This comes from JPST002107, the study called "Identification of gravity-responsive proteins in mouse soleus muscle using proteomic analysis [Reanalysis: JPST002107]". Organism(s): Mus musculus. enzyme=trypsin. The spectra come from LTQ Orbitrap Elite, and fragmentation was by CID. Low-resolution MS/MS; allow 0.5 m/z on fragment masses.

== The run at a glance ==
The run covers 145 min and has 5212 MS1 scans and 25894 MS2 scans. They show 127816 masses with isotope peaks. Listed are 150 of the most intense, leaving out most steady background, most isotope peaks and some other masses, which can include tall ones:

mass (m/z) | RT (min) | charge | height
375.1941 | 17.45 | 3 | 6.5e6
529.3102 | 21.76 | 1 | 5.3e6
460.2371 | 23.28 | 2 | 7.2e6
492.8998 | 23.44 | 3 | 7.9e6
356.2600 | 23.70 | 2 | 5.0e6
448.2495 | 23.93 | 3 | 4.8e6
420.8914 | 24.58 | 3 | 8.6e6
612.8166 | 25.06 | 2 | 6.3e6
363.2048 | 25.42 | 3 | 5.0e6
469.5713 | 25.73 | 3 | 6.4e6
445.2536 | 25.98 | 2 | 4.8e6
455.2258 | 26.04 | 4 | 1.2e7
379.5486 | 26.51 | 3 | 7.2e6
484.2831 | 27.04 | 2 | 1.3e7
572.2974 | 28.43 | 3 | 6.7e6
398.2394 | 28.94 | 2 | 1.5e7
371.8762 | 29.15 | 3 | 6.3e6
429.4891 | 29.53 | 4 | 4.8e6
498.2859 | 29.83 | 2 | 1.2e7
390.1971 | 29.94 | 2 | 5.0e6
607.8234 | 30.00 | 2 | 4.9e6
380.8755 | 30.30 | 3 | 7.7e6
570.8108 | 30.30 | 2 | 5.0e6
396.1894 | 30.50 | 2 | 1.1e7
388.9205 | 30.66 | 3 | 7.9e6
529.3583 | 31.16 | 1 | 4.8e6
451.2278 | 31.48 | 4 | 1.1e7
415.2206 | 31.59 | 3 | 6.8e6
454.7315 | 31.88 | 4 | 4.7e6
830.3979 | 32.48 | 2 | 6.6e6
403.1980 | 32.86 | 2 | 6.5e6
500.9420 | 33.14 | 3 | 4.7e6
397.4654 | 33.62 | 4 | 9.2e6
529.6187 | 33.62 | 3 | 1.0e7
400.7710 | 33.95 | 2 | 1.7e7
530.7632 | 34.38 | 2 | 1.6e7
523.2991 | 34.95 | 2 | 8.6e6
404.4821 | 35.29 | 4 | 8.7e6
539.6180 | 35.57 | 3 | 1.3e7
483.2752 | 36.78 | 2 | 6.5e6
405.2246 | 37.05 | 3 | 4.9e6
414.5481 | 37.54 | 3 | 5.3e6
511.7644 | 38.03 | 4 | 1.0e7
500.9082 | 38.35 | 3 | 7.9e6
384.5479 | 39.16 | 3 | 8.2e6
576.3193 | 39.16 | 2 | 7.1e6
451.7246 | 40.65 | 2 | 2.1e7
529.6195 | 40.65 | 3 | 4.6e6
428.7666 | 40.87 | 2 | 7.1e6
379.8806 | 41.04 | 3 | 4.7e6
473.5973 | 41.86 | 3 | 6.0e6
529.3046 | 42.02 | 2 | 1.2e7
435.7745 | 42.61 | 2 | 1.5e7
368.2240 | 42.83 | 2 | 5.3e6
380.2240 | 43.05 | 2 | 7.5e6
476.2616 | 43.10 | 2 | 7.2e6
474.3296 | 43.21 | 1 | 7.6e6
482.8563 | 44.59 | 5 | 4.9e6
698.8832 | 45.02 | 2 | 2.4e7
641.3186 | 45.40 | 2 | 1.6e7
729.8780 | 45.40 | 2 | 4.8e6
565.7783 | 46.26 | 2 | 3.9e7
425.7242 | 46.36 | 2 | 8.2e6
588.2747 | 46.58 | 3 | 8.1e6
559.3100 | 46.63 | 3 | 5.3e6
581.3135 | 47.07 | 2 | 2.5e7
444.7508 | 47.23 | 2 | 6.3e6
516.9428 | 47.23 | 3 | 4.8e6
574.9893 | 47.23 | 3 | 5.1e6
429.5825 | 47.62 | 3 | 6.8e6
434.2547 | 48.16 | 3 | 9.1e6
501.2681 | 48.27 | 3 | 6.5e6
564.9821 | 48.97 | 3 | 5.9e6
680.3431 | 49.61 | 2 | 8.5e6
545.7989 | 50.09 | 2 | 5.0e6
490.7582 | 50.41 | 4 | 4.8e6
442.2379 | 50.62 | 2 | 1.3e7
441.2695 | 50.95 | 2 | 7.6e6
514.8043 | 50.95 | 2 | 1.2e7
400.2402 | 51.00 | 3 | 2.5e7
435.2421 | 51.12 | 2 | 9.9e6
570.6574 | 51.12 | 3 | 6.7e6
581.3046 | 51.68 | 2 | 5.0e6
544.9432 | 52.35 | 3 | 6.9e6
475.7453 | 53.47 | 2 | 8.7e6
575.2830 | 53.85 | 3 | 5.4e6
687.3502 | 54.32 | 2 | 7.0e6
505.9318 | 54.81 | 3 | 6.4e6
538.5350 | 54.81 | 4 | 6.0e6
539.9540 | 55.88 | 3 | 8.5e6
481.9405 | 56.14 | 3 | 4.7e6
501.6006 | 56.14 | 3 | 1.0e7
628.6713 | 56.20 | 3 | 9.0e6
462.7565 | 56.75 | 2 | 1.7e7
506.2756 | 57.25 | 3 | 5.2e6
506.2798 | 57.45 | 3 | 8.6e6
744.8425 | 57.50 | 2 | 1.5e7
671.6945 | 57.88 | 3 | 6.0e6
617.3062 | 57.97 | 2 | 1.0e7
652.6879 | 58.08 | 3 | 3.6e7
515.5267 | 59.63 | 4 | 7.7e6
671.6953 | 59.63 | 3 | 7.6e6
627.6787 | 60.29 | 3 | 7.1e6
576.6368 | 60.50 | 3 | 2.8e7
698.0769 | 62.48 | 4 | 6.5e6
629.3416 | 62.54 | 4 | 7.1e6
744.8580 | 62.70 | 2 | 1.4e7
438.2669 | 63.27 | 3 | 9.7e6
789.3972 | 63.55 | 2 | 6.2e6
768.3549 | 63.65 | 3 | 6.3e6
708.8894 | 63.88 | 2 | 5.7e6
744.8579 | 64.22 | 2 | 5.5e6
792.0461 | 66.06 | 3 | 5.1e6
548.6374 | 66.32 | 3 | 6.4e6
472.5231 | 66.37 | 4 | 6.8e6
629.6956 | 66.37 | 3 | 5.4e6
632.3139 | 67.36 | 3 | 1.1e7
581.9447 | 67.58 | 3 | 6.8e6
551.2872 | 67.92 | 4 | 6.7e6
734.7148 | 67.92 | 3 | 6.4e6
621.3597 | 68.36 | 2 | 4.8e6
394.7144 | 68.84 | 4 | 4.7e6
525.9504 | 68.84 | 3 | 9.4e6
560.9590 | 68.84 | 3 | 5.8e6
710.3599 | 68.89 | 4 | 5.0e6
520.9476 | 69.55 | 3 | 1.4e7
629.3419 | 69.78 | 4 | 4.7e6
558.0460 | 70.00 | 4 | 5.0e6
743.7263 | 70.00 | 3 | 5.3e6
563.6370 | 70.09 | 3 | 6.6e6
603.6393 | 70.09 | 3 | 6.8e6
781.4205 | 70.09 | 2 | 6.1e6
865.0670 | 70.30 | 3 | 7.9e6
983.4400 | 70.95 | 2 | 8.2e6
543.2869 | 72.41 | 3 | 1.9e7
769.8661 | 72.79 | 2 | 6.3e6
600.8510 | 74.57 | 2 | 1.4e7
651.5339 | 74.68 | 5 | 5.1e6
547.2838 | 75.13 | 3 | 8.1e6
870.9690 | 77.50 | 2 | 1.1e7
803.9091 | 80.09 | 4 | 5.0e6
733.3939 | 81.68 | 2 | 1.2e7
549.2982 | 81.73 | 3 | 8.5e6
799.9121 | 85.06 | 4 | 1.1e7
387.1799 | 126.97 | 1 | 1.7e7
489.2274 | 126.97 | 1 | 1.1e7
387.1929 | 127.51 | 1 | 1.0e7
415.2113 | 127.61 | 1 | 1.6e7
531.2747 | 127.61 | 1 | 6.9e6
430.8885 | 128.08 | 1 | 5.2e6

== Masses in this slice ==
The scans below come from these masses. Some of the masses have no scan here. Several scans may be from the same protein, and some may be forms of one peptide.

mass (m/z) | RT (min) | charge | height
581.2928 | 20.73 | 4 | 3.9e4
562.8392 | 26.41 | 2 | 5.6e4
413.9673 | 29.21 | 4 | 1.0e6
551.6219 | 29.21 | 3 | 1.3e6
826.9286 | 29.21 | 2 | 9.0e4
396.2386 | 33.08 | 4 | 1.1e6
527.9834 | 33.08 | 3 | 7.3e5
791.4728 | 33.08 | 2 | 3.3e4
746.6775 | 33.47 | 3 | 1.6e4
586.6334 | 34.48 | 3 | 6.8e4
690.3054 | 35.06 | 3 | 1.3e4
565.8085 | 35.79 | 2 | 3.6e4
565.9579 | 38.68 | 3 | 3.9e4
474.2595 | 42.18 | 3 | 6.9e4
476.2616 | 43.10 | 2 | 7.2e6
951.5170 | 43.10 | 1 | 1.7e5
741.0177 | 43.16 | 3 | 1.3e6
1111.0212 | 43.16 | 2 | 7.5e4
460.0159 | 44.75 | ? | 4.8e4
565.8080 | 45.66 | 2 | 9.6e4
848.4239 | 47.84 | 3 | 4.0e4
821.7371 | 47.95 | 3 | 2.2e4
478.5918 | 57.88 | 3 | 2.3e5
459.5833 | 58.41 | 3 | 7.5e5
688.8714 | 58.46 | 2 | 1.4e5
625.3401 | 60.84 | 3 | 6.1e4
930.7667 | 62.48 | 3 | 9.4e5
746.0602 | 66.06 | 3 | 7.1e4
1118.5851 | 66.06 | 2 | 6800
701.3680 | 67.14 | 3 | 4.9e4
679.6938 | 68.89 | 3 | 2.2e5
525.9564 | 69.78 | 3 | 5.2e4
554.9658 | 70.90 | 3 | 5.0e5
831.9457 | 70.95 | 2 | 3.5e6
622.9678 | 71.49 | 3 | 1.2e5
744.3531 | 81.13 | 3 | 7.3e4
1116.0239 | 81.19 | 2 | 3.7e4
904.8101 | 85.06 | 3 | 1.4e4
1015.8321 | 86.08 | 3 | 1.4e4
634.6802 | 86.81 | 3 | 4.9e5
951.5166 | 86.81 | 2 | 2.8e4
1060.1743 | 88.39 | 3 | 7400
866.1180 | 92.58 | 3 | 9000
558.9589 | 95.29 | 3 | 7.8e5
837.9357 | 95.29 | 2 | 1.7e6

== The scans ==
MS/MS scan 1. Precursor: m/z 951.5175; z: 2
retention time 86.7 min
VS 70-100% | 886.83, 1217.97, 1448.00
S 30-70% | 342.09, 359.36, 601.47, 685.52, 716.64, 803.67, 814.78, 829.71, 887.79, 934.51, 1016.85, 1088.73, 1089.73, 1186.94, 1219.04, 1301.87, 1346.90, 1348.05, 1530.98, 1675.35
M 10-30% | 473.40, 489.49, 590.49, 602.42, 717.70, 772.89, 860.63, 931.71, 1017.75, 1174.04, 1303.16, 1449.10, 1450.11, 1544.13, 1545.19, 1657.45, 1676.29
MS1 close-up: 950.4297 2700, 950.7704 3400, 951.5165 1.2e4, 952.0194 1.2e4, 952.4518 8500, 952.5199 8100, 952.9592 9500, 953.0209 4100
Marked peaks:
* 886.83 = y8
* 1217.97 = y11
* 1448.00 = y13
* 1346.90 = y12
* 1088.73 = y10
* 1016.85 = b9
* 1089.73 = y10 iso1
* 601.47 = y5
* 1675.35 = y15
* 887.79 = y8 iso1
* 814.78 = b7
* 1301.87 = b12
* 359.36 = y3
* 716.64 = y6
* 1219.04 = y11 iso1
* 1186.94 = b11
* 829.71 = y7
* 685.52 = b6
* 1348.05 = y12 iso1
* 1449.10 = y13 iso1
* 1017.75 = b9 iso1
* 473.40 = b8^2+
* 1676.29 = y15 iso1
* 1544.13 = b14 or y14-NH3
Peptide: VKNLTEEMAGLDEIIVK (confidence 0.99)
Source protein: Myosin-7 (Myh7, Q91Z83)

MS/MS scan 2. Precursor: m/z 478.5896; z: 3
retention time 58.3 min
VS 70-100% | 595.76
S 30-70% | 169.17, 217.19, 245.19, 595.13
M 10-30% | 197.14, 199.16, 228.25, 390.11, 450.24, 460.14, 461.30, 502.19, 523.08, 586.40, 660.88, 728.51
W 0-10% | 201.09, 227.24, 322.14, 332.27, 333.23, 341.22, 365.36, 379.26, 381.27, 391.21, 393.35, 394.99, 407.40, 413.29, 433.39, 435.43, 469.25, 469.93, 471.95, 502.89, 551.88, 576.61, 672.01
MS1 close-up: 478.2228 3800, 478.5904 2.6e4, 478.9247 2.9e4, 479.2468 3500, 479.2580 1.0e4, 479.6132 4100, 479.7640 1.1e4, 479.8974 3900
Marked peaks:
* 595.76 = y10^2+
* 217.19 = a2
* 245.19 = b2
* 660.88 = y11^2+
* 502.19 = y8^2+
* 390.11 = y4
* 586.40 = y10-H2O^2+
* 523.08 = b8^2+
* 227.24 = b2-H2O
* 365.36 = b6^2+
* 413.29 = b4-H2O
* 332.27 = b3
* 391.21 = y4 iso1
Peptide: IMSVIK(+57.02)EWGTGR (confidence 0.55); else IMSVIKE(+57.02)WGTGR (confidence 0.20)
The fragments leave the site open.
Source protein: Sarcoplasmic/endoplasmic reticulum calcium ATPase 1 (Atp2a1, Q8R429), if the peptide is right

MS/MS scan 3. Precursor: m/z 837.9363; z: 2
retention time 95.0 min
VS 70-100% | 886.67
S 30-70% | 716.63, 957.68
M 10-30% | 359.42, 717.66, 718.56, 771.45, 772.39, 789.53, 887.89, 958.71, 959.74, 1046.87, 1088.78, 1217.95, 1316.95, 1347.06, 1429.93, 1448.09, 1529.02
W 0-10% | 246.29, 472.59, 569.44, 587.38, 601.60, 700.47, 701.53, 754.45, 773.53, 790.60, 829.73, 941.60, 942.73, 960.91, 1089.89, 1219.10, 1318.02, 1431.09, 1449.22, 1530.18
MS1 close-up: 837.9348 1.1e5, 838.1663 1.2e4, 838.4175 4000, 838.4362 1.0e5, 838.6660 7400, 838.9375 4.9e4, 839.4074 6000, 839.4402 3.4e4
Relative to scan 1, this peptide measures about 227.16 Da lighter. Shared peaks include that scan's y5, y6, y7, y8, y10, y11, y12 and y13. Shifted by that mass: that scan's b7 to 587.38 (b5 here), b9 to 789.53 (b7 here).
Marked peaks:
* 886.67 = y8
* 957.68 = y9
* 716.63 = y6
* 1088.78 = y10
* 772.39 = b7-NH3 or y14-H2O^2+
* 1448.09 = y13
* 789.53 = b7
* 958.71 = y9 iso1
* 359.42 = y3
* 1217.95 = y11
* 1347.06 = y12
* 1529.02 = b14
* 1316.95 = b12
* 1429.93 = b13
* 718.56 = b6
* 771.45 = b7-H2O
* 717.66 = y6 iso1
* 601.60 = y5
* 1089.89 = y10 iso1
* 829.73 = y7
* 942.73 = b9-NH3
* 1530.18 = b14 iso1
* 790.60 = b7 iso1
* 587.38 = b5
* 1431.09 = b13 iso1
* 1219.10 = y11 iso1
* 1449.22 = y13 iso1
* 700.47 = b6-H2O
* 472.59 = y4
* 941.60 = b9-H2O
* 1318.02 = b12 iso1
* 246.29 = y2
* 569.44 = b5-H2O
Peptide: NLTEEMAGLDEIIVK (confidence 0.99)
Source protein: Myosin-7 (Myh7, Q91Z83)

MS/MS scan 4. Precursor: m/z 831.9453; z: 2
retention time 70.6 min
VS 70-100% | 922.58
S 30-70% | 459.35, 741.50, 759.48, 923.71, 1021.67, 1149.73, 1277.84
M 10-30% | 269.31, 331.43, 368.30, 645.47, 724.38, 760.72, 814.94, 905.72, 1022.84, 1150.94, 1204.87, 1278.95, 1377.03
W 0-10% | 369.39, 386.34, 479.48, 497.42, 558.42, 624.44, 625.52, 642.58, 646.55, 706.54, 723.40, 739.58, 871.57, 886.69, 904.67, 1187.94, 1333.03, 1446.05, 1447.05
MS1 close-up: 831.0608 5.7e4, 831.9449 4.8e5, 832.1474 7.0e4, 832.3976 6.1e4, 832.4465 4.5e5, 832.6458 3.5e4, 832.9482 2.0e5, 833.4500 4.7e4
Marked peaks:
* 922.58 = y9
* 1277.84 = y12
* 1149.73 = y11
* 1021.67 = y10
* 923.71 = y9 iso1
* 759.48 = y8
* 741.50 = b7
* 459.35 = y5
* 1278.95 = y12 iso1
* 645.47 = y7
* 1022.84 = y10 iso1
* 724.38 = b7-NH3
* 368.30 = b4-H2O
* 269.31 = b3-H2O
* 331.43 = y3
* 1204.87 = b11
* 1377.03 = y13
* 904.67 = b8 or y9-H2O
* 723.40 = b7-H2O
* 646.55 = y7 iso1
* 739.58 = y14^2+
* 642.58 = b6
* 558.42 = y6
* 886.69 = b8-H2O
* 386.34 = b4
* 497.42 = b5-NH3
* 625.52 = b6-NH3
* 624.44 = b6-H2O
Peptide: GQTVQQVYNSVGALAK (confidence 0.99)
Source protein: Myosin-1 (Myh1, Q5SX40) (or a close relative)

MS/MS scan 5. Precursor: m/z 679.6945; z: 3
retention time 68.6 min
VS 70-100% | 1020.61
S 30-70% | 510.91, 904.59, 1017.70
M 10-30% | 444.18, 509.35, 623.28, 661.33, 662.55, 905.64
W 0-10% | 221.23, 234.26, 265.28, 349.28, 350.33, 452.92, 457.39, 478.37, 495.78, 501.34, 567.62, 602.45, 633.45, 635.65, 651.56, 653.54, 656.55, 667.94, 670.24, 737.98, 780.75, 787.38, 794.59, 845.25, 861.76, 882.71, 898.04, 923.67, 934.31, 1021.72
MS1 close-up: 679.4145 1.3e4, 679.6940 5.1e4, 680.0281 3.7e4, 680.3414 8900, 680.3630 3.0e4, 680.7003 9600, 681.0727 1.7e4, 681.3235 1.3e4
Marked peaks:
* 1020.61 = y9
* 904.59 = b8
* 1017.70 = b9
* 510.91 = y9^2+
* 509.35 = b9^2+
* 905.64 = b8 iso1
* 452.92 = b8^2+
* 221.23 = b1
* 234.26 = y2
* 923.67 = y8
* 1021.72 = y9 iso1
* 567.62 = y10^2+
* 794.59 = y7
Peptide: (+57.02)-YKVLNASAIPEGQFIDSK (confidence 0.25); else YK(+57.02)VLNASAIPEGQFIDSK (confidence 0.10)
The fragments leave the site open.
Source protein: Myosin-1 (Myh1, Q5SX40) (or a close relative), if the peptide is right

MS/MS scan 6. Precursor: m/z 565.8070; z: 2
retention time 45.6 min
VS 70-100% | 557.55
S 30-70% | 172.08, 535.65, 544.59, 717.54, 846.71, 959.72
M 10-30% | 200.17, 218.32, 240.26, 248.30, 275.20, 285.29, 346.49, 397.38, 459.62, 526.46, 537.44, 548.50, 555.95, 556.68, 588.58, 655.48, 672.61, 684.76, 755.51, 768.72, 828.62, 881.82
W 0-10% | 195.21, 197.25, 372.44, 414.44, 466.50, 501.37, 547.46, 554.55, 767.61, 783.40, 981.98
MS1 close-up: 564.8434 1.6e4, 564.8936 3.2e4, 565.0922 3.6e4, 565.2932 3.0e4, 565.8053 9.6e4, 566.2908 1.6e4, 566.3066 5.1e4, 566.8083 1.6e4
Marked peaks:
* 717.54 = y6
* 846.71 = y7
* 959.72 = y8
* 172.08 = b1
* 459.62 = y4
* 285.29 = b2
* 588.58 = y5
* 218.32 = y2
* 397.38 = b3-NH3
* 200.17 = y2-H2O
* 672.61 = b5
* 655.48 = b5-NH3
* 346.49 = y3
* 526.46 = b4-NH3
* 828.62 = y7-H2O
* 767.61 = b6-H2O
* 414.44 = b3
Peptide: (+43.01)-QLEEEIKAK (confidence 0.80)
Source protein: Myosin-1 (Myh1, Q5SX40), if the peptide is right

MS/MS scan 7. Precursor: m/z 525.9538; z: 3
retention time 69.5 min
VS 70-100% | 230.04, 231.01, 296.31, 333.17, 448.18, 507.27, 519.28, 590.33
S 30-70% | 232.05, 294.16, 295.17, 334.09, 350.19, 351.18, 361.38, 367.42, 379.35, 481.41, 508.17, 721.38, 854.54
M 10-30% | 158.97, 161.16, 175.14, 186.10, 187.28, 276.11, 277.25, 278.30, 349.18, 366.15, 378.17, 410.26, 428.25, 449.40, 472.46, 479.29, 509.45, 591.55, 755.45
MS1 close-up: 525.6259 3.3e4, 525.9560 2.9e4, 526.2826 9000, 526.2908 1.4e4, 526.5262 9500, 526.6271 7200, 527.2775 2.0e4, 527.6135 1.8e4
Marked peaks:
* 448.18 = y4
* 590.33 = y6
* 519.28 = y5
* 333.17 = y3
* 854.54 = b8
* 721.38 = y7
* 361.38 = y7^2+
* 175.14 = y1
* 378.17 = b7^2+
* 428.25 = b8^2+ or a4
* 755.45 = b7
Peptide: LKTIEGIVMAADSAR via the M+1 peak (confidence 0.35)
Source protein: Sarcalumenin (Srl, Q7TQ48), if the peptide is right

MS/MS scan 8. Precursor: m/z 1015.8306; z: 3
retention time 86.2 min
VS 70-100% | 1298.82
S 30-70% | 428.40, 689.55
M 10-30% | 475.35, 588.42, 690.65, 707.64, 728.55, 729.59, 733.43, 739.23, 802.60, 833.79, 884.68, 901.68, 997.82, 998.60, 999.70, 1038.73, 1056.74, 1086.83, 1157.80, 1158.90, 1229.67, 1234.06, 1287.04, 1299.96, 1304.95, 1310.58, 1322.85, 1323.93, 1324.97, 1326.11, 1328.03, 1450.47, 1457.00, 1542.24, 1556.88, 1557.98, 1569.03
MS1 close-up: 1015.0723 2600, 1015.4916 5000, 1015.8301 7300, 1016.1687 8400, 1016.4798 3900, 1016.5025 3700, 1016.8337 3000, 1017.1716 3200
Marked peaks:
* 1298.82 = a11
* 428.40 = y4 or b4
* 1157.80 = y12
* 1056.74 = y11
* 728.55 = y7
* 739.23 = y15^2+
* 999.70 = y10
* 1038.73 = y11-H2O
* 833.79 = b7
* 1158.90 = y12 iso1
* 729.59 = y7 iso1
* 1569.03 = b13
* 884.68 = y9
Peptide: SKIVEYLQSYDEITAM(+15.99)TGDGVNDAPALK via the M+1 peak (confidence 0.85); else SKIVEYLQ(+0.98)SYDEITAM(+15.99)TGDGVNDAPALK (confidence 0.05)
Deamidation and a 13C precursor both add about 1 Da.
Source protein: Sarcoplasmic/endoplasmic reticulum calcium ATPase 1 (Atp2a1, Q8R429)

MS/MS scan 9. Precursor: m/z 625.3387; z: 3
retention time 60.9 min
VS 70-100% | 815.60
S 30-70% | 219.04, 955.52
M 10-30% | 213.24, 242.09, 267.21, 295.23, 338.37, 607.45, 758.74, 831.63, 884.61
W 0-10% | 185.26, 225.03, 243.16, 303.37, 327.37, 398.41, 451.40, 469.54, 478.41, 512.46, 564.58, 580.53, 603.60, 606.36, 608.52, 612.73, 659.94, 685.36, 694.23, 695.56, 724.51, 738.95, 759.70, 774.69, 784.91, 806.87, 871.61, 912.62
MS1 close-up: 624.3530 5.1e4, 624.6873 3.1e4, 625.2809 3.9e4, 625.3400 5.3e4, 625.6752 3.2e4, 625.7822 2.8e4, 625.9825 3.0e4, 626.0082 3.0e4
Marked peaks:
* 831.63 = y15^2+
* 213.24 = b2
* 738.95 = y13^2+
* 774.69 = y14^2+
* 695.56 = y12^2+
* 603.60 = y10^2+
* 185.26 = a2
* 659.94 = y11^2+
Peptide: VLNASAIPEGQFIDSK(+57.02)K (confidence 0.20); else VLNASAIPE(+57.02)GQFIDSKK (confidence 0.05); else VLNASAIPEGQFID(+57.02)SKK (confidence 0.05)
The fragments leave the site open.
Source protein: Myosin-1 (Myh1, Q5SX40) (or a close relative), if the peptide is right

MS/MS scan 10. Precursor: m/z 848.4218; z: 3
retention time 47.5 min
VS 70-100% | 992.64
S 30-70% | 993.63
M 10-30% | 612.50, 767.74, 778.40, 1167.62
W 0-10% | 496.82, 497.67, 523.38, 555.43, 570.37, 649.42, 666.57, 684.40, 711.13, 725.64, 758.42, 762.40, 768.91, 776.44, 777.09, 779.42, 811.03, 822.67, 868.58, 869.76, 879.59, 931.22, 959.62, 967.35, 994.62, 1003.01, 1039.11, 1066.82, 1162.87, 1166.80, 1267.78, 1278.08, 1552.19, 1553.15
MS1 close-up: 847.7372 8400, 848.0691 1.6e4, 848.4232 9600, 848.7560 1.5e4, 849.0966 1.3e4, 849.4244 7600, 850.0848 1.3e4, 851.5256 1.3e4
Marked peaks: none made
Peptide: unidentified

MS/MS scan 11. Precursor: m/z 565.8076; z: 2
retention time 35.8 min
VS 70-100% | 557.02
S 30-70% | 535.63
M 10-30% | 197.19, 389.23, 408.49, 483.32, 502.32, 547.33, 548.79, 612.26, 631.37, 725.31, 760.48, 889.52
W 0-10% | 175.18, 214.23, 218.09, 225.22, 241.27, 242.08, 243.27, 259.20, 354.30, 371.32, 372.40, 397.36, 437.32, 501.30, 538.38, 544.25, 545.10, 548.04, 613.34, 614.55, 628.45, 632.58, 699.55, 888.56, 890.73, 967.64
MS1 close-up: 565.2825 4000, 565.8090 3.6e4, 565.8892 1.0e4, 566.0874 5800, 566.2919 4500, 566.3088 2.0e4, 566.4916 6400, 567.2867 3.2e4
Marked peaks:
* 557.02 = precursor-H2O^2+
* 389.23 = y3
* 502.32 = y4
* 631.37 = y5
* 725.31 = b6-NH3
* 612.26 = b5-NH3
* 889.52 = y7
* 760.48 = y6
* 354.30 = b3-NH3
* 218.09 = y2
* 242.08 = b2
* 225.22 = b2-NH3
* 214.23 = a2
Peptide: QLEEEIK(+43.01)AK (confidence 0.90)
Source protein: Myosin-1 (Myh1, Q5SX40)

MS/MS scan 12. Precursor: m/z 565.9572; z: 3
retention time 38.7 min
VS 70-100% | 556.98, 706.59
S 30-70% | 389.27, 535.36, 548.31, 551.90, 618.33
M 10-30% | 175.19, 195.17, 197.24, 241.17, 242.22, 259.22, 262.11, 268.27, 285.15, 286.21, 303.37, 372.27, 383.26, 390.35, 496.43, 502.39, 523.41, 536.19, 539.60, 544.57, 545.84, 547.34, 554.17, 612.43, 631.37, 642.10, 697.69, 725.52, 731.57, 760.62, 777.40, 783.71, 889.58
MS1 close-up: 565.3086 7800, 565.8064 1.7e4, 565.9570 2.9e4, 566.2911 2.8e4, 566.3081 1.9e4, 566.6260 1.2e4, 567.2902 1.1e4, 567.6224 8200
Marked peaks:
* 706.59 = y11^2+
* 389.27 = y6^2+
* 642.10 = y10^2+
* 697.69 = b11^2+ or y11-H2O^2+
* 285.15 = b2
* 777.40 = y6
* 547.34 = y4
* 268.27 = b2-NH3
* 303.37 = y2
Peptide: IK(+43.01)ELTYQTEEDRK (confidence 0.20); else (+43.01)-IKELTYQTEEDRK (confidence 0.15)
The fragments leave the site open.
Source protein: Myosin-7 (Myh7, Q91Z83), if the peptide is right

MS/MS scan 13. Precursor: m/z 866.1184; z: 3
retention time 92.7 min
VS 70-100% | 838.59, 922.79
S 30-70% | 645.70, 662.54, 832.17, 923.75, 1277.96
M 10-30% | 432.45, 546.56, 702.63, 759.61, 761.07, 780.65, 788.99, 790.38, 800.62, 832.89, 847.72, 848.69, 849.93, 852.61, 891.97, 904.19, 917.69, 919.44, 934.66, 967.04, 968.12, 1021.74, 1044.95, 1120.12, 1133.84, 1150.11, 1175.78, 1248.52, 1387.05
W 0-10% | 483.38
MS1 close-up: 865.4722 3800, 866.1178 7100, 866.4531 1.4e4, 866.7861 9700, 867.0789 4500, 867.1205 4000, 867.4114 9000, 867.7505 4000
Marked peaks:
* 922.79 = y9
* 645.70 = y7
* 832.17 = y16^2+
* 662.54 = b6
* 1277.96 = y12
* 923.75 = y9 iso1
* 1021.74 = y10
* 1133.84 = b21^2+
* 759.61 = y8
* 917.69 = y17^2+ or b8-NH3
* 934.66 = b8
* 546.56 = b5-NH3
Peptide: VGNEYVTK(+43.01)GQTVQQVYNSVGALAK (confidence 0.40)
Source protein: Myosin-1 (Myh1, Q5SX40) (or a close relative), if the peptide is right

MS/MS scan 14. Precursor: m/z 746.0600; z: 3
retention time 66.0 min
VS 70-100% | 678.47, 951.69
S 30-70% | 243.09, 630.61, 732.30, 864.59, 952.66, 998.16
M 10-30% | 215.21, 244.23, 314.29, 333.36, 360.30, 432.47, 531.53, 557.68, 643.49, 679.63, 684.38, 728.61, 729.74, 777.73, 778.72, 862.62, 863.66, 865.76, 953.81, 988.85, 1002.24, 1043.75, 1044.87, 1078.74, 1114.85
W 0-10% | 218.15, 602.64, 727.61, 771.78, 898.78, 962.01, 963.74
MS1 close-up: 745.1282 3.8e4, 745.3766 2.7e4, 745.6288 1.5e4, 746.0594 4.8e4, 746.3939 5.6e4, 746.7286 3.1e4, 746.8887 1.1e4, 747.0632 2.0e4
Marked peaks:
* 678.47 = y6
* 951.69 = y9
* 864.59 = y8
* 243.09 = b2
* 531.53 = y5
* 679.63 = y6 iso1
* 1043.75 = b9
* 432.47 = y4
* 777.73 = y7
* 333.36 = y3
* 728.61 = y13^2+
* 684.38 = b6
* 988.85 = y18-H2O^2+
* 643.49 = b11^2+
* 1044.87 = b9 iso1
* 215.21 = a2
* 865.76 = y8 iso1
* 1114.85 = b10
* 314.29 = b3
* 602.64 = b16^3+
* 218.15 = y2
* 962.01 = y17^2+
Peptide: IEAQNKPFDAK(+43.01)SSVFVVDAK (confidence 0.90)
Source protein: Myosin-1 (Myh1, Q5SX40) (or a close relative)

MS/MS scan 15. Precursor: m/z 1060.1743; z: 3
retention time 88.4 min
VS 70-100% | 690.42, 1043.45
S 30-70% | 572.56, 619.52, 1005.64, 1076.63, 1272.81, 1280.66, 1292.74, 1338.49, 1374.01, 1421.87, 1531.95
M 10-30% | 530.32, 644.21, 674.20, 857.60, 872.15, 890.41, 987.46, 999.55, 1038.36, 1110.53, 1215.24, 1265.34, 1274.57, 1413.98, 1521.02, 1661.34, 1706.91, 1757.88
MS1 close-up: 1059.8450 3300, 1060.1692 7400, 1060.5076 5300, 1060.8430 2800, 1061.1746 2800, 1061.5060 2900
Marked peaks:
* 690.42 = y6 or b6
* 1076.63 = y10
* 1292.74 = y12
* 1005.64 = y9
* 1421.87 = y25-H2O^2+
* 1272.81 = b11-NH3
* 619.52 = y5
* 987.46 = b17^2+
* 890.41 = y8
* 1757.88 = b15
* 872.15 = y16-H2O^2+
Peptide: M(+15.99)VALMQEKNDLQLQVQSEADSLADAEER via the M+1 peak (confidence 0.55); else MVALM(+15.99)QEKNDLQLQVQ(+0.98)SEADSLADAEER (confidence 0.20); else M(+15.99)VALMQEKNDLQLQVQ(+0.98)SEADSLADAEER (confidence 0.05)
Source protein: Myosin-1 (Myh1, Q5SX40), if the peptide is right

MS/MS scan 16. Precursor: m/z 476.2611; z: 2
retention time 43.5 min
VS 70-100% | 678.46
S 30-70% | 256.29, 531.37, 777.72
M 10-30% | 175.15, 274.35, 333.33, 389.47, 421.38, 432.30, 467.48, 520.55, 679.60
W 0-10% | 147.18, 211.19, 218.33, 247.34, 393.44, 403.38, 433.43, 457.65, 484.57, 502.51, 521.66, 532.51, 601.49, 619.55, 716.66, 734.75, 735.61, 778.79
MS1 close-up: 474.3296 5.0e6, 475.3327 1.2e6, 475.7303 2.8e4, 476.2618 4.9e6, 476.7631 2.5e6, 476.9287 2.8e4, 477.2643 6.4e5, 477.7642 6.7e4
Compared with scan 14, this peptide measures about 1284.65 Da lighter. Recurring here: scan 14's y2, y3, y4, y5, y6 and y7.
Marked peaks:
* 678.46 = y6
* 256.29 = b3-H2O
* 777.72 = y7
* 531.37 = y5
* 432.30 = y4
* 467.48 = precursor-H2O^2+
* 333.33 = y3
* 679.60 = y6 iso1
* 389.47 = y7^2+
* 520.55 = b5
* 274.35 = b3
* 175.15 = b2
* 421.38 = b4
* 502.51 = b5-H2O
* 619.55 = b6
* 393.44 = a4
* 218.33 = y2
* 601.49 = b6-H2O
* 403.38 = b4-H2O
* 734.75 = b7
* 778.79 = y7 iso1
* 532.51 = y5 iso1
* 735.61 = b7 iso1
* 521.66 = b5 iso1
* 433.43 = y4 iso1
Peptide: SSVFVVDAK (confidence 0.99)
Source protein: Myosin-1 (Myh1, Q5SX40) (or a close relative)

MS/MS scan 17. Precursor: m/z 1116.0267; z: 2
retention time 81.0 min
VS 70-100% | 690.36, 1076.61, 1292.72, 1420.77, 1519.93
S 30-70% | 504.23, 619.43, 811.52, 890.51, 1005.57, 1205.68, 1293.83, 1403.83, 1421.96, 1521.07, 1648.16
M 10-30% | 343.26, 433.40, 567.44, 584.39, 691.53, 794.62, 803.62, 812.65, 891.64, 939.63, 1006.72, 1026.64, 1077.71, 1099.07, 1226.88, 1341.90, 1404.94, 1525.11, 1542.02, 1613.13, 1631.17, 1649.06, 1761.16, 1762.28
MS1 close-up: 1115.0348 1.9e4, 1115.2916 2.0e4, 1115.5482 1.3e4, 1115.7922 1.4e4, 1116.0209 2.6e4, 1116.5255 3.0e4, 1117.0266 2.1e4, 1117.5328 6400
Marked peaks:
* 1420.77 = y13
* 1292.72 = y12
* 690.36 = y6
* 1519.93 = y14
* 1076.61 = y10
* 1293.83 = y12 iso1
* 1005.57 = y9
* 890.51 = y8
* 619.43 = y5
* 1421.96 = y13 iso1
* 1521.07 = y14 iso1
* 811.52 = b7
* 1648.16 = y15
* 1205.68 = y11
* 504.23 = y4
* 803.62 = y7
* 1077.71 = y10 iso1
* 794.62 = b7-NH3
* 1762.28 = y16 iso1
* 1761.16 = y16
* 1341.90 = b12
* 584.39 = b5
* 1613.13 = b15
* 1649.06 = y15 iso1
* 891.64 = y8 iso1
* 1006.72 = y9 iso1
* 691.53 = y6 iso1
* 343.26 = b3
* 1542.02 = b14
* 567.44 = b5-NH3
* 812.65 = b7 iso1
* 433.40 = y3
* 939.63 = b8
* 1026.64 = b9
* 1226.88 = b11
Peptide: NDLQLQVQSEADSLADAEER (confidence 0.99)
Source protein: Myosin-1 (Myh1, Q5SX40) (or a close relative)

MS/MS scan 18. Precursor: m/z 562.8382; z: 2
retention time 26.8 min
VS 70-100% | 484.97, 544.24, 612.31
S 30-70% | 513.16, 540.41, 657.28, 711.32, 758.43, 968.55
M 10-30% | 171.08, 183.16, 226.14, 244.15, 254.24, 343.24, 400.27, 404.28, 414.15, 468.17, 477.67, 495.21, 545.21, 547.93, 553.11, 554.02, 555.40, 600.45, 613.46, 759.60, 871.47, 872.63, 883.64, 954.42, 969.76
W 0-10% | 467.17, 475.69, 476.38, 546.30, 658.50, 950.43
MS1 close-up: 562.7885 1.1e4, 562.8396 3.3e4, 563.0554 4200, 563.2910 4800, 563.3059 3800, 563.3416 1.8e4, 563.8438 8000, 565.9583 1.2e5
Marked peaks:
* 484.97 = y9^2+
* 968.55 = y9
* 758.43 = y7
* 657.28 = y6
* 871.47 = y8
* 554.02 = precursor-H2O^2+
* 468.17 = b4
* 872.63 = y8 iso1
* 600.45 = y5
* 254.24 = b2
* 226.14 = a2
* 404.28 = y3
* 759.60 = y7 iso1
Peptide: (+57.02)-VPLTGPVKEK (confidence 0.70)
Source protein: Sarcoplasmic/endoplasmic reticulum calcium ATPase 1 (Atp2a1, Q8R429), if the peptide is right

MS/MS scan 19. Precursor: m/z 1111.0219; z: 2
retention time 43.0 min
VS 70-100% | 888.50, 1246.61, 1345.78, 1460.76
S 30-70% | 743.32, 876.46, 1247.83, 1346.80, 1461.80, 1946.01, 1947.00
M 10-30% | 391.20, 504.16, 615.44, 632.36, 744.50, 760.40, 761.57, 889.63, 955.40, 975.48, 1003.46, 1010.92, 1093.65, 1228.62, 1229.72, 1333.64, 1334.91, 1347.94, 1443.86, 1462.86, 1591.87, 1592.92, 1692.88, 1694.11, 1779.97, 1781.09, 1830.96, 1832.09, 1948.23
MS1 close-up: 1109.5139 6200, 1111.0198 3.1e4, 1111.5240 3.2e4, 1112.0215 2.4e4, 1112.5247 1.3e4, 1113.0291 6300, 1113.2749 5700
Marked peaks:
* 1345.78 = y11
* 888.50 = y7
* 1460.76 = y12
* 1246.61 = y10
* 1946.01 = b17
* 1346.80 = y11 iso1
* 1947.00 = b17 iso1
* 876.46 = b8
* 743.32 = b7-H2O
* 1592.92 = y13 iso1
* 1003.46 = y8
* 889.63 = y7 iso1
* 1228.62 = y10-H2O
* 1591.87 = y13
* 761.57 = b7
* 760.40 = y6
* 391.20 = y3
* 1779.97 = y15
* 1443.86 = b13-H2O or y12-NH3
* 1229.72 = y10-H2O iso1
* 632.36 = y5
* 975.48 = b9
* 1333.64 = b12
* 1832.09 = b16 iso1
* 1830.96 = b16
* 504.16 = y4
* 955.40 = y16^2+
* 1781.09 = y15 iso1
* 1692.88 = y14
Peptide: LAQESTMDVENDKQQLDEK (confidence 0.99)
Source protein: Myosin-1 (Myh1, Q5SX40)

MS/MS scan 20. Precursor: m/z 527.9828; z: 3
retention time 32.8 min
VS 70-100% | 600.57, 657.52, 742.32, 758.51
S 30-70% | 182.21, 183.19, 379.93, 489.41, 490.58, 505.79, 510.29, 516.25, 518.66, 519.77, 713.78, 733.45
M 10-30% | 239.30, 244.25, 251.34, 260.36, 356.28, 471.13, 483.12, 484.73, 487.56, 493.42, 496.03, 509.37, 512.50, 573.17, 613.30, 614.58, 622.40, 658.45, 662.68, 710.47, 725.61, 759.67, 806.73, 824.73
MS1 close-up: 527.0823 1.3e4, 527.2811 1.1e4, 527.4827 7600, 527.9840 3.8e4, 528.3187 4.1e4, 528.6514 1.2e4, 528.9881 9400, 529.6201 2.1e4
Marked peaks:
* 758.51 = y7
* 600.57 = y5
* 657.52 = y6
* 742.32 = y14^2+
* 713.78 = y13^2+
* 379.93 = y7^2+
* 824.73 = b8
* 483.12 = b10-H2O^2+
* 614.58 = b6
* 356.28 = b7^2+
* 658.45 = y6 iso1
* 806.73 = b8-H2O
* 487.56 = a5
* 759.67 = y7 iso1
Peptide: VGTTRVPLTGPVKEK (confidence 0.99)
Source protein: Sarcoplasmic/endoplasmic reticulum calcium ATPase 1 (Atp2a1, Q8R429)

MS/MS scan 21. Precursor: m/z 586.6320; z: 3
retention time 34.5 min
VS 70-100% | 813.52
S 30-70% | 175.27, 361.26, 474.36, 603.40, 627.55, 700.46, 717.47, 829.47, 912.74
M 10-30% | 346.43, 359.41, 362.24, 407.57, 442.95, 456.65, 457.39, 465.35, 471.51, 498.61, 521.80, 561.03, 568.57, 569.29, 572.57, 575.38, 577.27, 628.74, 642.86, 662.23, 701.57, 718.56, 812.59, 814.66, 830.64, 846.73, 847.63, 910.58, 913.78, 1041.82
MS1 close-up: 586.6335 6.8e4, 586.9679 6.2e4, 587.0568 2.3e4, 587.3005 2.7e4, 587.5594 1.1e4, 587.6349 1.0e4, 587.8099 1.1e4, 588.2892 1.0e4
Marked peaks:
* 813.52 = b7
* 474.36 = y3
* 717.47 = y5
* 912.74 = b8
* 700.46 = y5-NH3
* 603.40 = y4
* 175.27 = y1
* 627.55 = b5
* 814.66 = b7 iso1
* 846.73 = y6
* 346.43 = y2
* 1041.82 = b9
* 718.56 = y5 iso1
* 642.86 = b11^2+
* 847.63 = y6 iso1
* 913.78 = b8 iso1
* 407.57 = b7^2+
* 628.74 = b5 iso1
* 498.61 = b4
* 701.57 = y5-NH3 iso1
Peptide: VRELEGEVENEQK(+43.01)R (confidence 0.90)
Source protein: Myosin-1 (Myh1, Q5SX40) (or a close relative)

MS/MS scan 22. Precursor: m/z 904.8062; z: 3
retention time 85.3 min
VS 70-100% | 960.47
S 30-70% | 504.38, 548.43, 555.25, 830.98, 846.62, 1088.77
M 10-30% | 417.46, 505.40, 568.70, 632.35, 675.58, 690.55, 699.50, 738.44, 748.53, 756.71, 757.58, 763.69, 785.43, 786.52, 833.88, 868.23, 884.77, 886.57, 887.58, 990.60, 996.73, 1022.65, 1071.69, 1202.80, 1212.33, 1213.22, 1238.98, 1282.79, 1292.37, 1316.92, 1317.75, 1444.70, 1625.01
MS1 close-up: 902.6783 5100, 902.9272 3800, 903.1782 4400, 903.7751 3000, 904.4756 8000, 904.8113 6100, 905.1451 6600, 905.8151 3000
Marked peaks:
* 960.47 = y8
* 1088.77 = y9
* 504.38 = y4
* 555.25 = b5
* 846.62 = y7
* 1071.69 = y9-NH3
* 417.46 = y3
* 505.40 = y4 iso1
* 1022.65 = y18^2+
* 1282.79 = b12
* 1316.92 = y11
* 990.60 = b18^2+
* 738.44 = b7-NH3
Peptide: TVPKEISPDTTLLDLQNNDISELR via the M+1 peak (confidence 0.65); else TVPKEISPDTTLLDLQ(+0.98)NNDISELR (confidence 0.10)
Deamidation and a 13C precursor both add about 1 Da.
Source protein: Biglycan (Bgn, P28653), if the peptide is right

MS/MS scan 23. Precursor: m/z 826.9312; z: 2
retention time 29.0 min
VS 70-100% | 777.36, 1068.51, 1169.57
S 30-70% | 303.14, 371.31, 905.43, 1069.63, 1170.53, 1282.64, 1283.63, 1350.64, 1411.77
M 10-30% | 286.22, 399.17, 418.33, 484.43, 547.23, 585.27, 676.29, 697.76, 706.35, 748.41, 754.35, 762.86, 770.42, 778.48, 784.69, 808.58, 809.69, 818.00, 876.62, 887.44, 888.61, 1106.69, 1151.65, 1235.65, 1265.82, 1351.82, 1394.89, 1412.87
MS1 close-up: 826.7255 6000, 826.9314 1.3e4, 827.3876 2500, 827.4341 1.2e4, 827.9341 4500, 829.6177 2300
Marked peaks:
* 1068.51 = y8
* 1169.57 = y9
* 777.36 = y6
* 905.43 = y7
* 303.14 = y2
* 1350.64 = b11
* 1282.64 = y10
* 1170.53 = y9 iso1
* 1069.63 = y8 iso1
* 1411.77 = y11
* 1283.63 = y10 iso1
* 371.31 = b3
* 1412.87 = y11 iso1
* 1351.82 = b11 iso1
* 748.41 = b6
* 676.29 = y5
* 585.27 = b5 or y9^2+
* 547.23 = y4
* 706.35 = y11^2+
* 778.48 = y6 iso1
* 770.42 = y12^2+
* 286.22 = y2-NH3
* 818.00 = precursor-H2O^2+
* 418.33 = y3
* 887.44 = y7-H2O
* 876.62 = b7
* 1235.65 = b10
* 484.43 = b4
* 1106.69 = b9
Peptide: IKELTYQTEEDRK (confidence 0.99)
Source protein: Myosin-7 (Myh7, Q91Z83)

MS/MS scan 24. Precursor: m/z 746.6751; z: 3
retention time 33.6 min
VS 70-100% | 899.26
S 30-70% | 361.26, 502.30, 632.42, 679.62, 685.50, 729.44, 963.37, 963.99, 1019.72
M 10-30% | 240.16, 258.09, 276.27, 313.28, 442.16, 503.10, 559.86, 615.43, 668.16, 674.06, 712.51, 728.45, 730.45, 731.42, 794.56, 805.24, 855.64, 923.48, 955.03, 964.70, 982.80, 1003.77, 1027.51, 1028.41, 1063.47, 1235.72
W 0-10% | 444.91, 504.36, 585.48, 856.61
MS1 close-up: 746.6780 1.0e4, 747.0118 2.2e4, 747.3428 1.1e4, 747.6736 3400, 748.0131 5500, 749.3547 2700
Against scan 19, the neutral mass is about 16.97 Da heavier. The peaks in common include that scan's y4, y5 and y8.
Marked peaks:
* 899.26 = y15^2+
* 502.30 = y8^2+
* 963.37 = y16^2+
* 685.50 = y17^3+
* 632.42 = y5
* 674.06 = y11^2+
* 442.16 = b4
* 276.27 = y2
* 1003.77 = y8
* 1235.72 = b11
* 313.28 = b3
* 805.24 = y13^2+
* 559.86 = y9^2+
* 1027.51 = y17^2+
* 615.43 = y5-NH3 or y10-H2O^2+
* 855.64 = y14^2+
* 504.36 = y4
* 444.91 = y7^2+
Peptide: LAQESTM(+15.99)DVEN(+0.98)DKQQLDEK (confidence 0.90); else LAQESTM(+15.99)DVENDKQ(+0.98)QLDEK (confidence 0.05)
The fragments leave the site open.
Source protein: Myosin-1 (Myh1, Q5SX40)

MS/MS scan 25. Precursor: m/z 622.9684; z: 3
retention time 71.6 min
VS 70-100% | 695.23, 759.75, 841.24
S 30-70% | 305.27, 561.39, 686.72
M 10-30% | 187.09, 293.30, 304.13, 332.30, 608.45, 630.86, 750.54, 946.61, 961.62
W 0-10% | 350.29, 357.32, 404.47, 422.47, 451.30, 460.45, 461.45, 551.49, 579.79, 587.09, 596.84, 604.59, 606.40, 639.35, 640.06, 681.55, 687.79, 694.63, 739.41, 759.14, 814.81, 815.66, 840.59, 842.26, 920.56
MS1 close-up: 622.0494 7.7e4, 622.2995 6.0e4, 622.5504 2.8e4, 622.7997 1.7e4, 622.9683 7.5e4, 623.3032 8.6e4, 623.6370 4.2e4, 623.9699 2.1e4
Marked peaks:
* 841.24 = y13^2+
* 759.75 = y12^2+
* 695.23 = y11^2+
* 686.72 = y11-H2O^2+
* 561.39 = y13^3+
* 630.86 = y10^2+
* 304.13 = y2
* 332.30 = b3-NH3
* 681.55 = y5
* 451.30 = y3
* 404.47 = b7^2+
Peptide: NAYEESLEHLETFKR(+0.98) (confidence 0.75)
Source protein: Myosin-7 (Myh7, Q91Z83) (or a close relative), if the peptide is right

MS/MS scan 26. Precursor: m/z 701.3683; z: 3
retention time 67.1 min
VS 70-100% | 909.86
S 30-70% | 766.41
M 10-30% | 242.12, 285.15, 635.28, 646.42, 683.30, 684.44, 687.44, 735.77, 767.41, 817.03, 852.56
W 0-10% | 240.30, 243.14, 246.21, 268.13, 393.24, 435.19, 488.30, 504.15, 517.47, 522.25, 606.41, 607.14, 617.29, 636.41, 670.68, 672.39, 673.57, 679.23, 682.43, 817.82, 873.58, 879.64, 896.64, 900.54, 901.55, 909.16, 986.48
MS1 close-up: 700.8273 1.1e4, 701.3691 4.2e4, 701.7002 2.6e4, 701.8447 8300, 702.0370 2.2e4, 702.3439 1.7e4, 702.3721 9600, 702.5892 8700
Marked peaks:
* 909.86 = y15^2+
* 852.56 = y14^2+
* 285.15 = b2
* 817.03 = y13^2+
* 735.77 = y12^2+
* 646.42 = y5
* 268.13 = b2-NH3
* 896.64 = y7
* 606.41 = y10^2+
* 672.39 = b11^2+
* 517.47 = y4
Peptide: (+43.01)-IKNAYEESLDHLETLKR (confidence 0.55); else IK(+43.01)NAYEESLDHLETLKR (confidence 0.35)
The fragments leave the site open.
Source protein: Myosin-1 (Myh1, Q5SX40)

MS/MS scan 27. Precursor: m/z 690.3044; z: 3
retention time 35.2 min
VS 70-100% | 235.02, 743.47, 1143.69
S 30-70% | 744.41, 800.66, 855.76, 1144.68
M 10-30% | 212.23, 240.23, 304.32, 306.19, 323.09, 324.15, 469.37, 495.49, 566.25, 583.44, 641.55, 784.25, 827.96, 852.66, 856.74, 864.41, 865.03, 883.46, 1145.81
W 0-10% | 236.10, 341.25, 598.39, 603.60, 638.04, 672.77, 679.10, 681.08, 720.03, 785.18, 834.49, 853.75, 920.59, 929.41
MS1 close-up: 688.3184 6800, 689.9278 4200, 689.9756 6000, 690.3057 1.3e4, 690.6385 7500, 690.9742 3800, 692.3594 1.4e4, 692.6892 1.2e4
Marked peaks:
* 743.47 = y12^2+
* 855.76 = y14-H2O^2+
* 800.66 = y13^2+
* 864.41 = y14^2+
* 583.44 = b5
* 324.15 = b3-NH3
* 304.32 = y2
* 469.37 = b4
* 212.23 = b2
* 566.25 = b5-NH3
* 834.49 = y6
* 341.25 = b3
Peptide: NPEQNPC(+57.02)SVHAQC(+57.02)IEER via the M+1 peak (confidence 0.60); else NPEQN(+0.98)PC(+57.02)SVHAQC(+57.02)IEER (confidence 0.05)
Deamidation and a 13C precursor both add about 1 Da.
Source protein: Thrombospondin-4 (Thbs4, Q9Z1T2), if the peptide is right

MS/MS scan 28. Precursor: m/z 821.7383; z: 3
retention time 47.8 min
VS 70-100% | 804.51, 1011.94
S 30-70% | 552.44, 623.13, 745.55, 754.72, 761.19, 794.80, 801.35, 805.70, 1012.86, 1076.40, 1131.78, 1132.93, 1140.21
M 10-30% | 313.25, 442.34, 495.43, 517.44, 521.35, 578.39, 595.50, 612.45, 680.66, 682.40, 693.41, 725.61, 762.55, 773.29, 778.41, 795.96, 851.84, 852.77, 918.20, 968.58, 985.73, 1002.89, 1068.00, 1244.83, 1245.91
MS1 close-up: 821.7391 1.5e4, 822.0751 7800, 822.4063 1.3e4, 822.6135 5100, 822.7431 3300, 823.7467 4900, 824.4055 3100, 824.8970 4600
Compared with scan 24, the neutral mass is about 225.19 Da heavier. Shared peaks include that scan's b3 and b4. Shifted by that mass, divided by the ion's charge: scan 24's y15^2+ to 1011.94 (y17^2+ here), y16^2+ to 1076.40 (y18^2+ here), y17^2+ to 1140.21 (y19^2+ here).
Marked peaks:
* 1011.94 = y17^2+
* 1076.40 = y18^2+
* 623.13 = y10^2+
* 745.55 = y6
* 794.80 = y13^2+
* 1140.21 = y19^2+
* 442.34 = b4
* 517.44 = y4
* 612.45 = b6-H2O or y15^3+
* 851.84 = y14^2+ or b15-NH3^2+
* 680.66 = y11^2+
* 1244.83 = y10
* 313.25 = b3
* 773.29 = b20^3+
* 1245.91 = y10 iso1
Peptide: LAQESTMDVEN(+0.98)DKQQLDEKLK (confidence 0.65); else LAQESTMDVENDKQ(+0.98)QLDEKLK (confidence 0.15); else LAQESTMDVENDKQQ(+0.98)LDEKLK (confidence 0.15)
The fragments leave the site open.
Source protein: Myosin-1 (Myh1, Q5SX40)

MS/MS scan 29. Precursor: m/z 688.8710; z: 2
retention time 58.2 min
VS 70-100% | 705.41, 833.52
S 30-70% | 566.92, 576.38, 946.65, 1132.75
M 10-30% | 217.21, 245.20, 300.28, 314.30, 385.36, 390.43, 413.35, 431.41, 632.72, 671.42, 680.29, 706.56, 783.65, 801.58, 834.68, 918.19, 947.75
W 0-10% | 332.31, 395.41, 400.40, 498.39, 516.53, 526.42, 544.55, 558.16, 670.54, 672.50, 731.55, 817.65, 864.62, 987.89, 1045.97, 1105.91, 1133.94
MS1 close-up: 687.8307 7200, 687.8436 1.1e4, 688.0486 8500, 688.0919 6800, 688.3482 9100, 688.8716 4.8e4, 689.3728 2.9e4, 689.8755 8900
Marked peaks:
* 833.52 = y7
* 705.41 = y6
* 576.38 = y5
* 946.65 = y8
* 1132.75 = y10
* 566.92 = y10^2+
* 680.29 = precursor-H2O^2+
* 390.43 = y4
* 314.30 = b3-H2O
* 834.68 = y7 iso1
* 413.35 = b4-H2O
* 431.41 = b4
* 632.72 = y11^2+
* 245.20 = b2
* 706.56 = y6 iso1
* 947.75 = y8 iso1
* 801.58 = b7
* 217.21 = a2
* 783.65 = b7-H2O
* 1133.94 = y10 iso1
* 558.16 = y10-H2O^2+
* 332.31 = b3
* 526.42 = b5-H2O
* 544.55 = b5
* 516.53 = a5
Peptide: IMSVIKEWGTGR (confidence 0.99)
Source protein: Sarcoplasmic/endoplasmic reticulum calcium ATPase 1 (Atp2a1, Q8R429)

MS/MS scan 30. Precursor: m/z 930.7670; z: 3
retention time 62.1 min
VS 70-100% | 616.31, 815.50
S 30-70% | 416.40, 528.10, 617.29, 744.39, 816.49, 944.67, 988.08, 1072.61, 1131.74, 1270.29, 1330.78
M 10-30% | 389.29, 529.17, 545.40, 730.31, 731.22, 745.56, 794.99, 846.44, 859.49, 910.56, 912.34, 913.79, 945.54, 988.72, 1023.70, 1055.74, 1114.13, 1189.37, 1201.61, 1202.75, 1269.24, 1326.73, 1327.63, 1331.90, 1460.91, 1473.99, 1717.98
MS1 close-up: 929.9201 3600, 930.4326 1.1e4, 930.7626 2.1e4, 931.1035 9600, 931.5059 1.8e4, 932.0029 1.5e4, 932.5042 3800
Marked peaks:
* 616.31 = y5
* 815.50 = y7
* 1131.74 = y18^2+
* 744.39 = y6
* 528.10 = b4
* 988.08 = b15^2+
* 1072.61 = y9
* 816.49 = y7 iso1
* 416.40 = y3
* 944.67 = y8
* 617.29 = y5 iso1
* 1330.78 = y11 or b10
* 1269.24 = y20^2+
* 545.40 = y4
* 859.49 = b13^2+
* 745.56 = y6 iso1
* 945.54 = y8 iso1
* 1326.73 = y21^2+
* 1023.70 = b16^2+
* 1114.13 = b18-H2O^2+
* 1201.61 = y10
* 730.31 = b11^2+ or y12^2+
* 794.99 = b12^2+
* 1189.37 = y19^2+
* 529.17 = b4 iso1
* 910.56 = b7
* 1717.98 = b13
* 1202.75 = y10 iso1
* 846.44 = y20^3+
* 1055.74 = y9-NH3
Peptide: HDC(+57.02)DLLREQYEEEQEAKAELQR via the M+1 peak (confidence 0.90)
Source protein: Myosin-1 (Myh1, Q5SX40) (or a close relative)

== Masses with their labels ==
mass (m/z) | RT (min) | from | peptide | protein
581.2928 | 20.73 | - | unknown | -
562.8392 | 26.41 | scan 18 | (+57.02)-VPLTGPVKEK (uncertain) | Atp2a1, if the peptide is right
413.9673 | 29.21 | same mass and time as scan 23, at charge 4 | IKELTYQTEEDRK | Myh7
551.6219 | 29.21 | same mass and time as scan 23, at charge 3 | IKELTYQTEEDRK | Myh7
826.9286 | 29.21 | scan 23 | IKELTYQTEEDRK | Myh7
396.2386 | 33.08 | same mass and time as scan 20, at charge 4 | VGTTRVPLTGPVKEK | Atp2a1
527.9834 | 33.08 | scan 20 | VGTTRVPLTGPVKEK | Atp2a1
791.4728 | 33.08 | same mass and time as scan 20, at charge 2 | VGTTRVPLTGPVKEK | Atp2a1
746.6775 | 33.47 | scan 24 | LAQESTM(+15.99)DVEN(+0.98)DKQQLDEK (site uncertain) | Myh1
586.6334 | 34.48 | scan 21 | VRELEGEVENEQK(+43.01)R | Myh1 (or a close relative)
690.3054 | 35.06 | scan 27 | NPEQNPC(+57.02)SVHAQC(+57.02)IEER via the M+1 peak (uncertain) | Thbs4, if the peptide is right
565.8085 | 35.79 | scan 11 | QLEEEIK(+43.01)AK | Myh1
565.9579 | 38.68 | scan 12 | IK(+43.01)ELTYQTEEDRK (only a guess) | Myh7, if the peptide is right
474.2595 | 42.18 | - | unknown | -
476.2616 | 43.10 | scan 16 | SSVFVVDAK | Myh1 (or a close relative)
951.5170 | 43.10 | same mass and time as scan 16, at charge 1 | SSVFVVDAK | Myh1 (or a close relative)
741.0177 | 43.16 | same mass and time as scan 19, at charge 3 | LAQESTMDVENDKQQLDEK | Myh1
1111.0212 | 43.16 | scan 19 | LAQESTMDVENDKQQLDEK | Myh1
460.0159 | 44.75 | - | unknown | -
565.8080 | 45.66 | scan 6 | (+43.01)-QLEEEIKAK (uncertain) | Myh1, if the peptide is right
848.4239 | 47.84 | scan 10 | unknown | -
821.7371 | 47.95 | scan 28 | LAQESTMDVEN(+0.98)DKQQLDEKLK (site uncertain) | Myh1
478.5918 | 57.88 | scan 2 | IMSVIK(+57.02)EWGTGR (uncertain) | Atp2a1, if the peptide is right
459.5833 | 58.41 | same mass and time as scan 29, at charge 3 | IMSVIKEWGTGR | Atp2a1
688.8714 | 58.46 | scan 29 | IMSVIKEWGTGR | Atp2a1
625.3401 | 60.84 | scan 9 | VLNASAIPEGQFIDSK(+57.02)K (only a guess) | Myh1 (or a close relative), if the peptide is right
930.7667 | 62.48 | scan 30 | HDC(+57.02)DLLREQYEEEQEAKAELQR via the M+1 peak | Myh1 (or a close relative)
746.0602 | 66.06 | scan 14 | IEAQNKPFDAK(+43.01)SSVFVVDAK | Myh1 (or a close relative)
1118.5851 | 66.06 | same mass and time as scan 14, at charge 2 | IEAQNKPFDAK(+43.01)SSVFVVDAK | Myh1 (or a close relative)
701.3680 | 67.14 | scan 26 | (+43.01)-IKNAYEESLDHLETLKR (site uncertain) | Myh1
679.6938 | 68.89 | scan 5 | (+57.02)-YKVLNASAIPEGQFIDSK (only a guess) | Myh1 (or a close relative), if the peptide is right
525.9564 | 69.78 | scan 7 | LKTIEGIVMAADSAR via the M+1 peak (only a guess) | Srl, if the peptide is right
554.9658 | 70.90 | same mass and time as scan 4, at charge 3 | GQTVQQVYNSVGALAK | Myh1 (or a close relative)
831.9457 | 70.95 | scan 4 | GQTVQQVYNSVGALAK | Myh1 (or a close relative)
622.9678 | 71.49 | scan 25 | NAYEESLEHLETFKR(+0.98) (uncertain) | Myh7 (or a close relative), if the peptide is right
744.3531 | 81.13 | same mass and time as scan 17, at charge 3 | NDLQLQVQSEADSLADAEER | Myh1 (or a close relative)
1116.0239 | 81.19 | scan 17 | NDLQLQVQSEADSLADAEER | Myh1 (or a close relative)
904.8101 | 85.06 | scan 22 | TVPKEISPDTTLLDLQNNDISELR via the M+1 peak (uncertain) | Bgn, if the peptide is right
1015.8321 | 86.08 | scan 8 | SKIVEYLQSYDEITAM(+15.99)TGDGVNDAPALK via the M+1 peak | Atp2a1
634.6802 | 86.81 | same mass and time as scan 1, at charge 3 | VKNLTEEMAGLDEIIVK | Myh7
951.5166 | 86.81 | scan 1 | VKNLTEEMAGLDEIIVK | Myh7
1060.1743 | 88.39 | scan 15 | M(+15.99)VALMQEKNDLQLQVQSEADSLADAEER via the M+1 peak (uncertain) | Myh1, if the peptide is right
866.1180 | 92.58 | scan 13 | VGNEYVTK(+43.01)GQTVQQVYNSVGALAK (only a guess) | Myh1 (or a close relative), if the peptide is right
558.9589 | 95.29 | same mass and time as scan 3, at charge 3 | NLTEEMAGLDEIIVK | Myh7
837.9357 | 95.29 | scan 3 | NLTEEMAGLDEIIVK | Myh7

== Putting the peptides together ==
- Scans 1, 3 and 23: 3 peptides of Myosin-7 (Myh7, Q91Z83). These scans cover residues 975-991 and 1847-1859 of its 1935 residues. Scans 12 and 25 may belong here too.
- Scans 4, 11, 14, 16, 17, 19, 21, 24, 26, 28 and 30: 10 peptides of Myosin-1 (Myh1, Q5SX40). These scans cover residues 25-44, 417-432, 892-911, 1068-1088, 1325-1333, 1345-1366, 1491-1507 and 1826-1839 of its 1942 residues. 6 of the peptides could also come from a close relative. Scans 5, 6, 9, 13 and 15 may belong here too.
- Scans 8, 20 and 29: 3 peptides of Sarcoplasmic/endoplasmic reticulum calcium ATPase 1 (Atp2a1, Q8R429). These scans cover residues 530-556 and 685-712 of its 994 residues. Scans 2 and 18 may belong here too.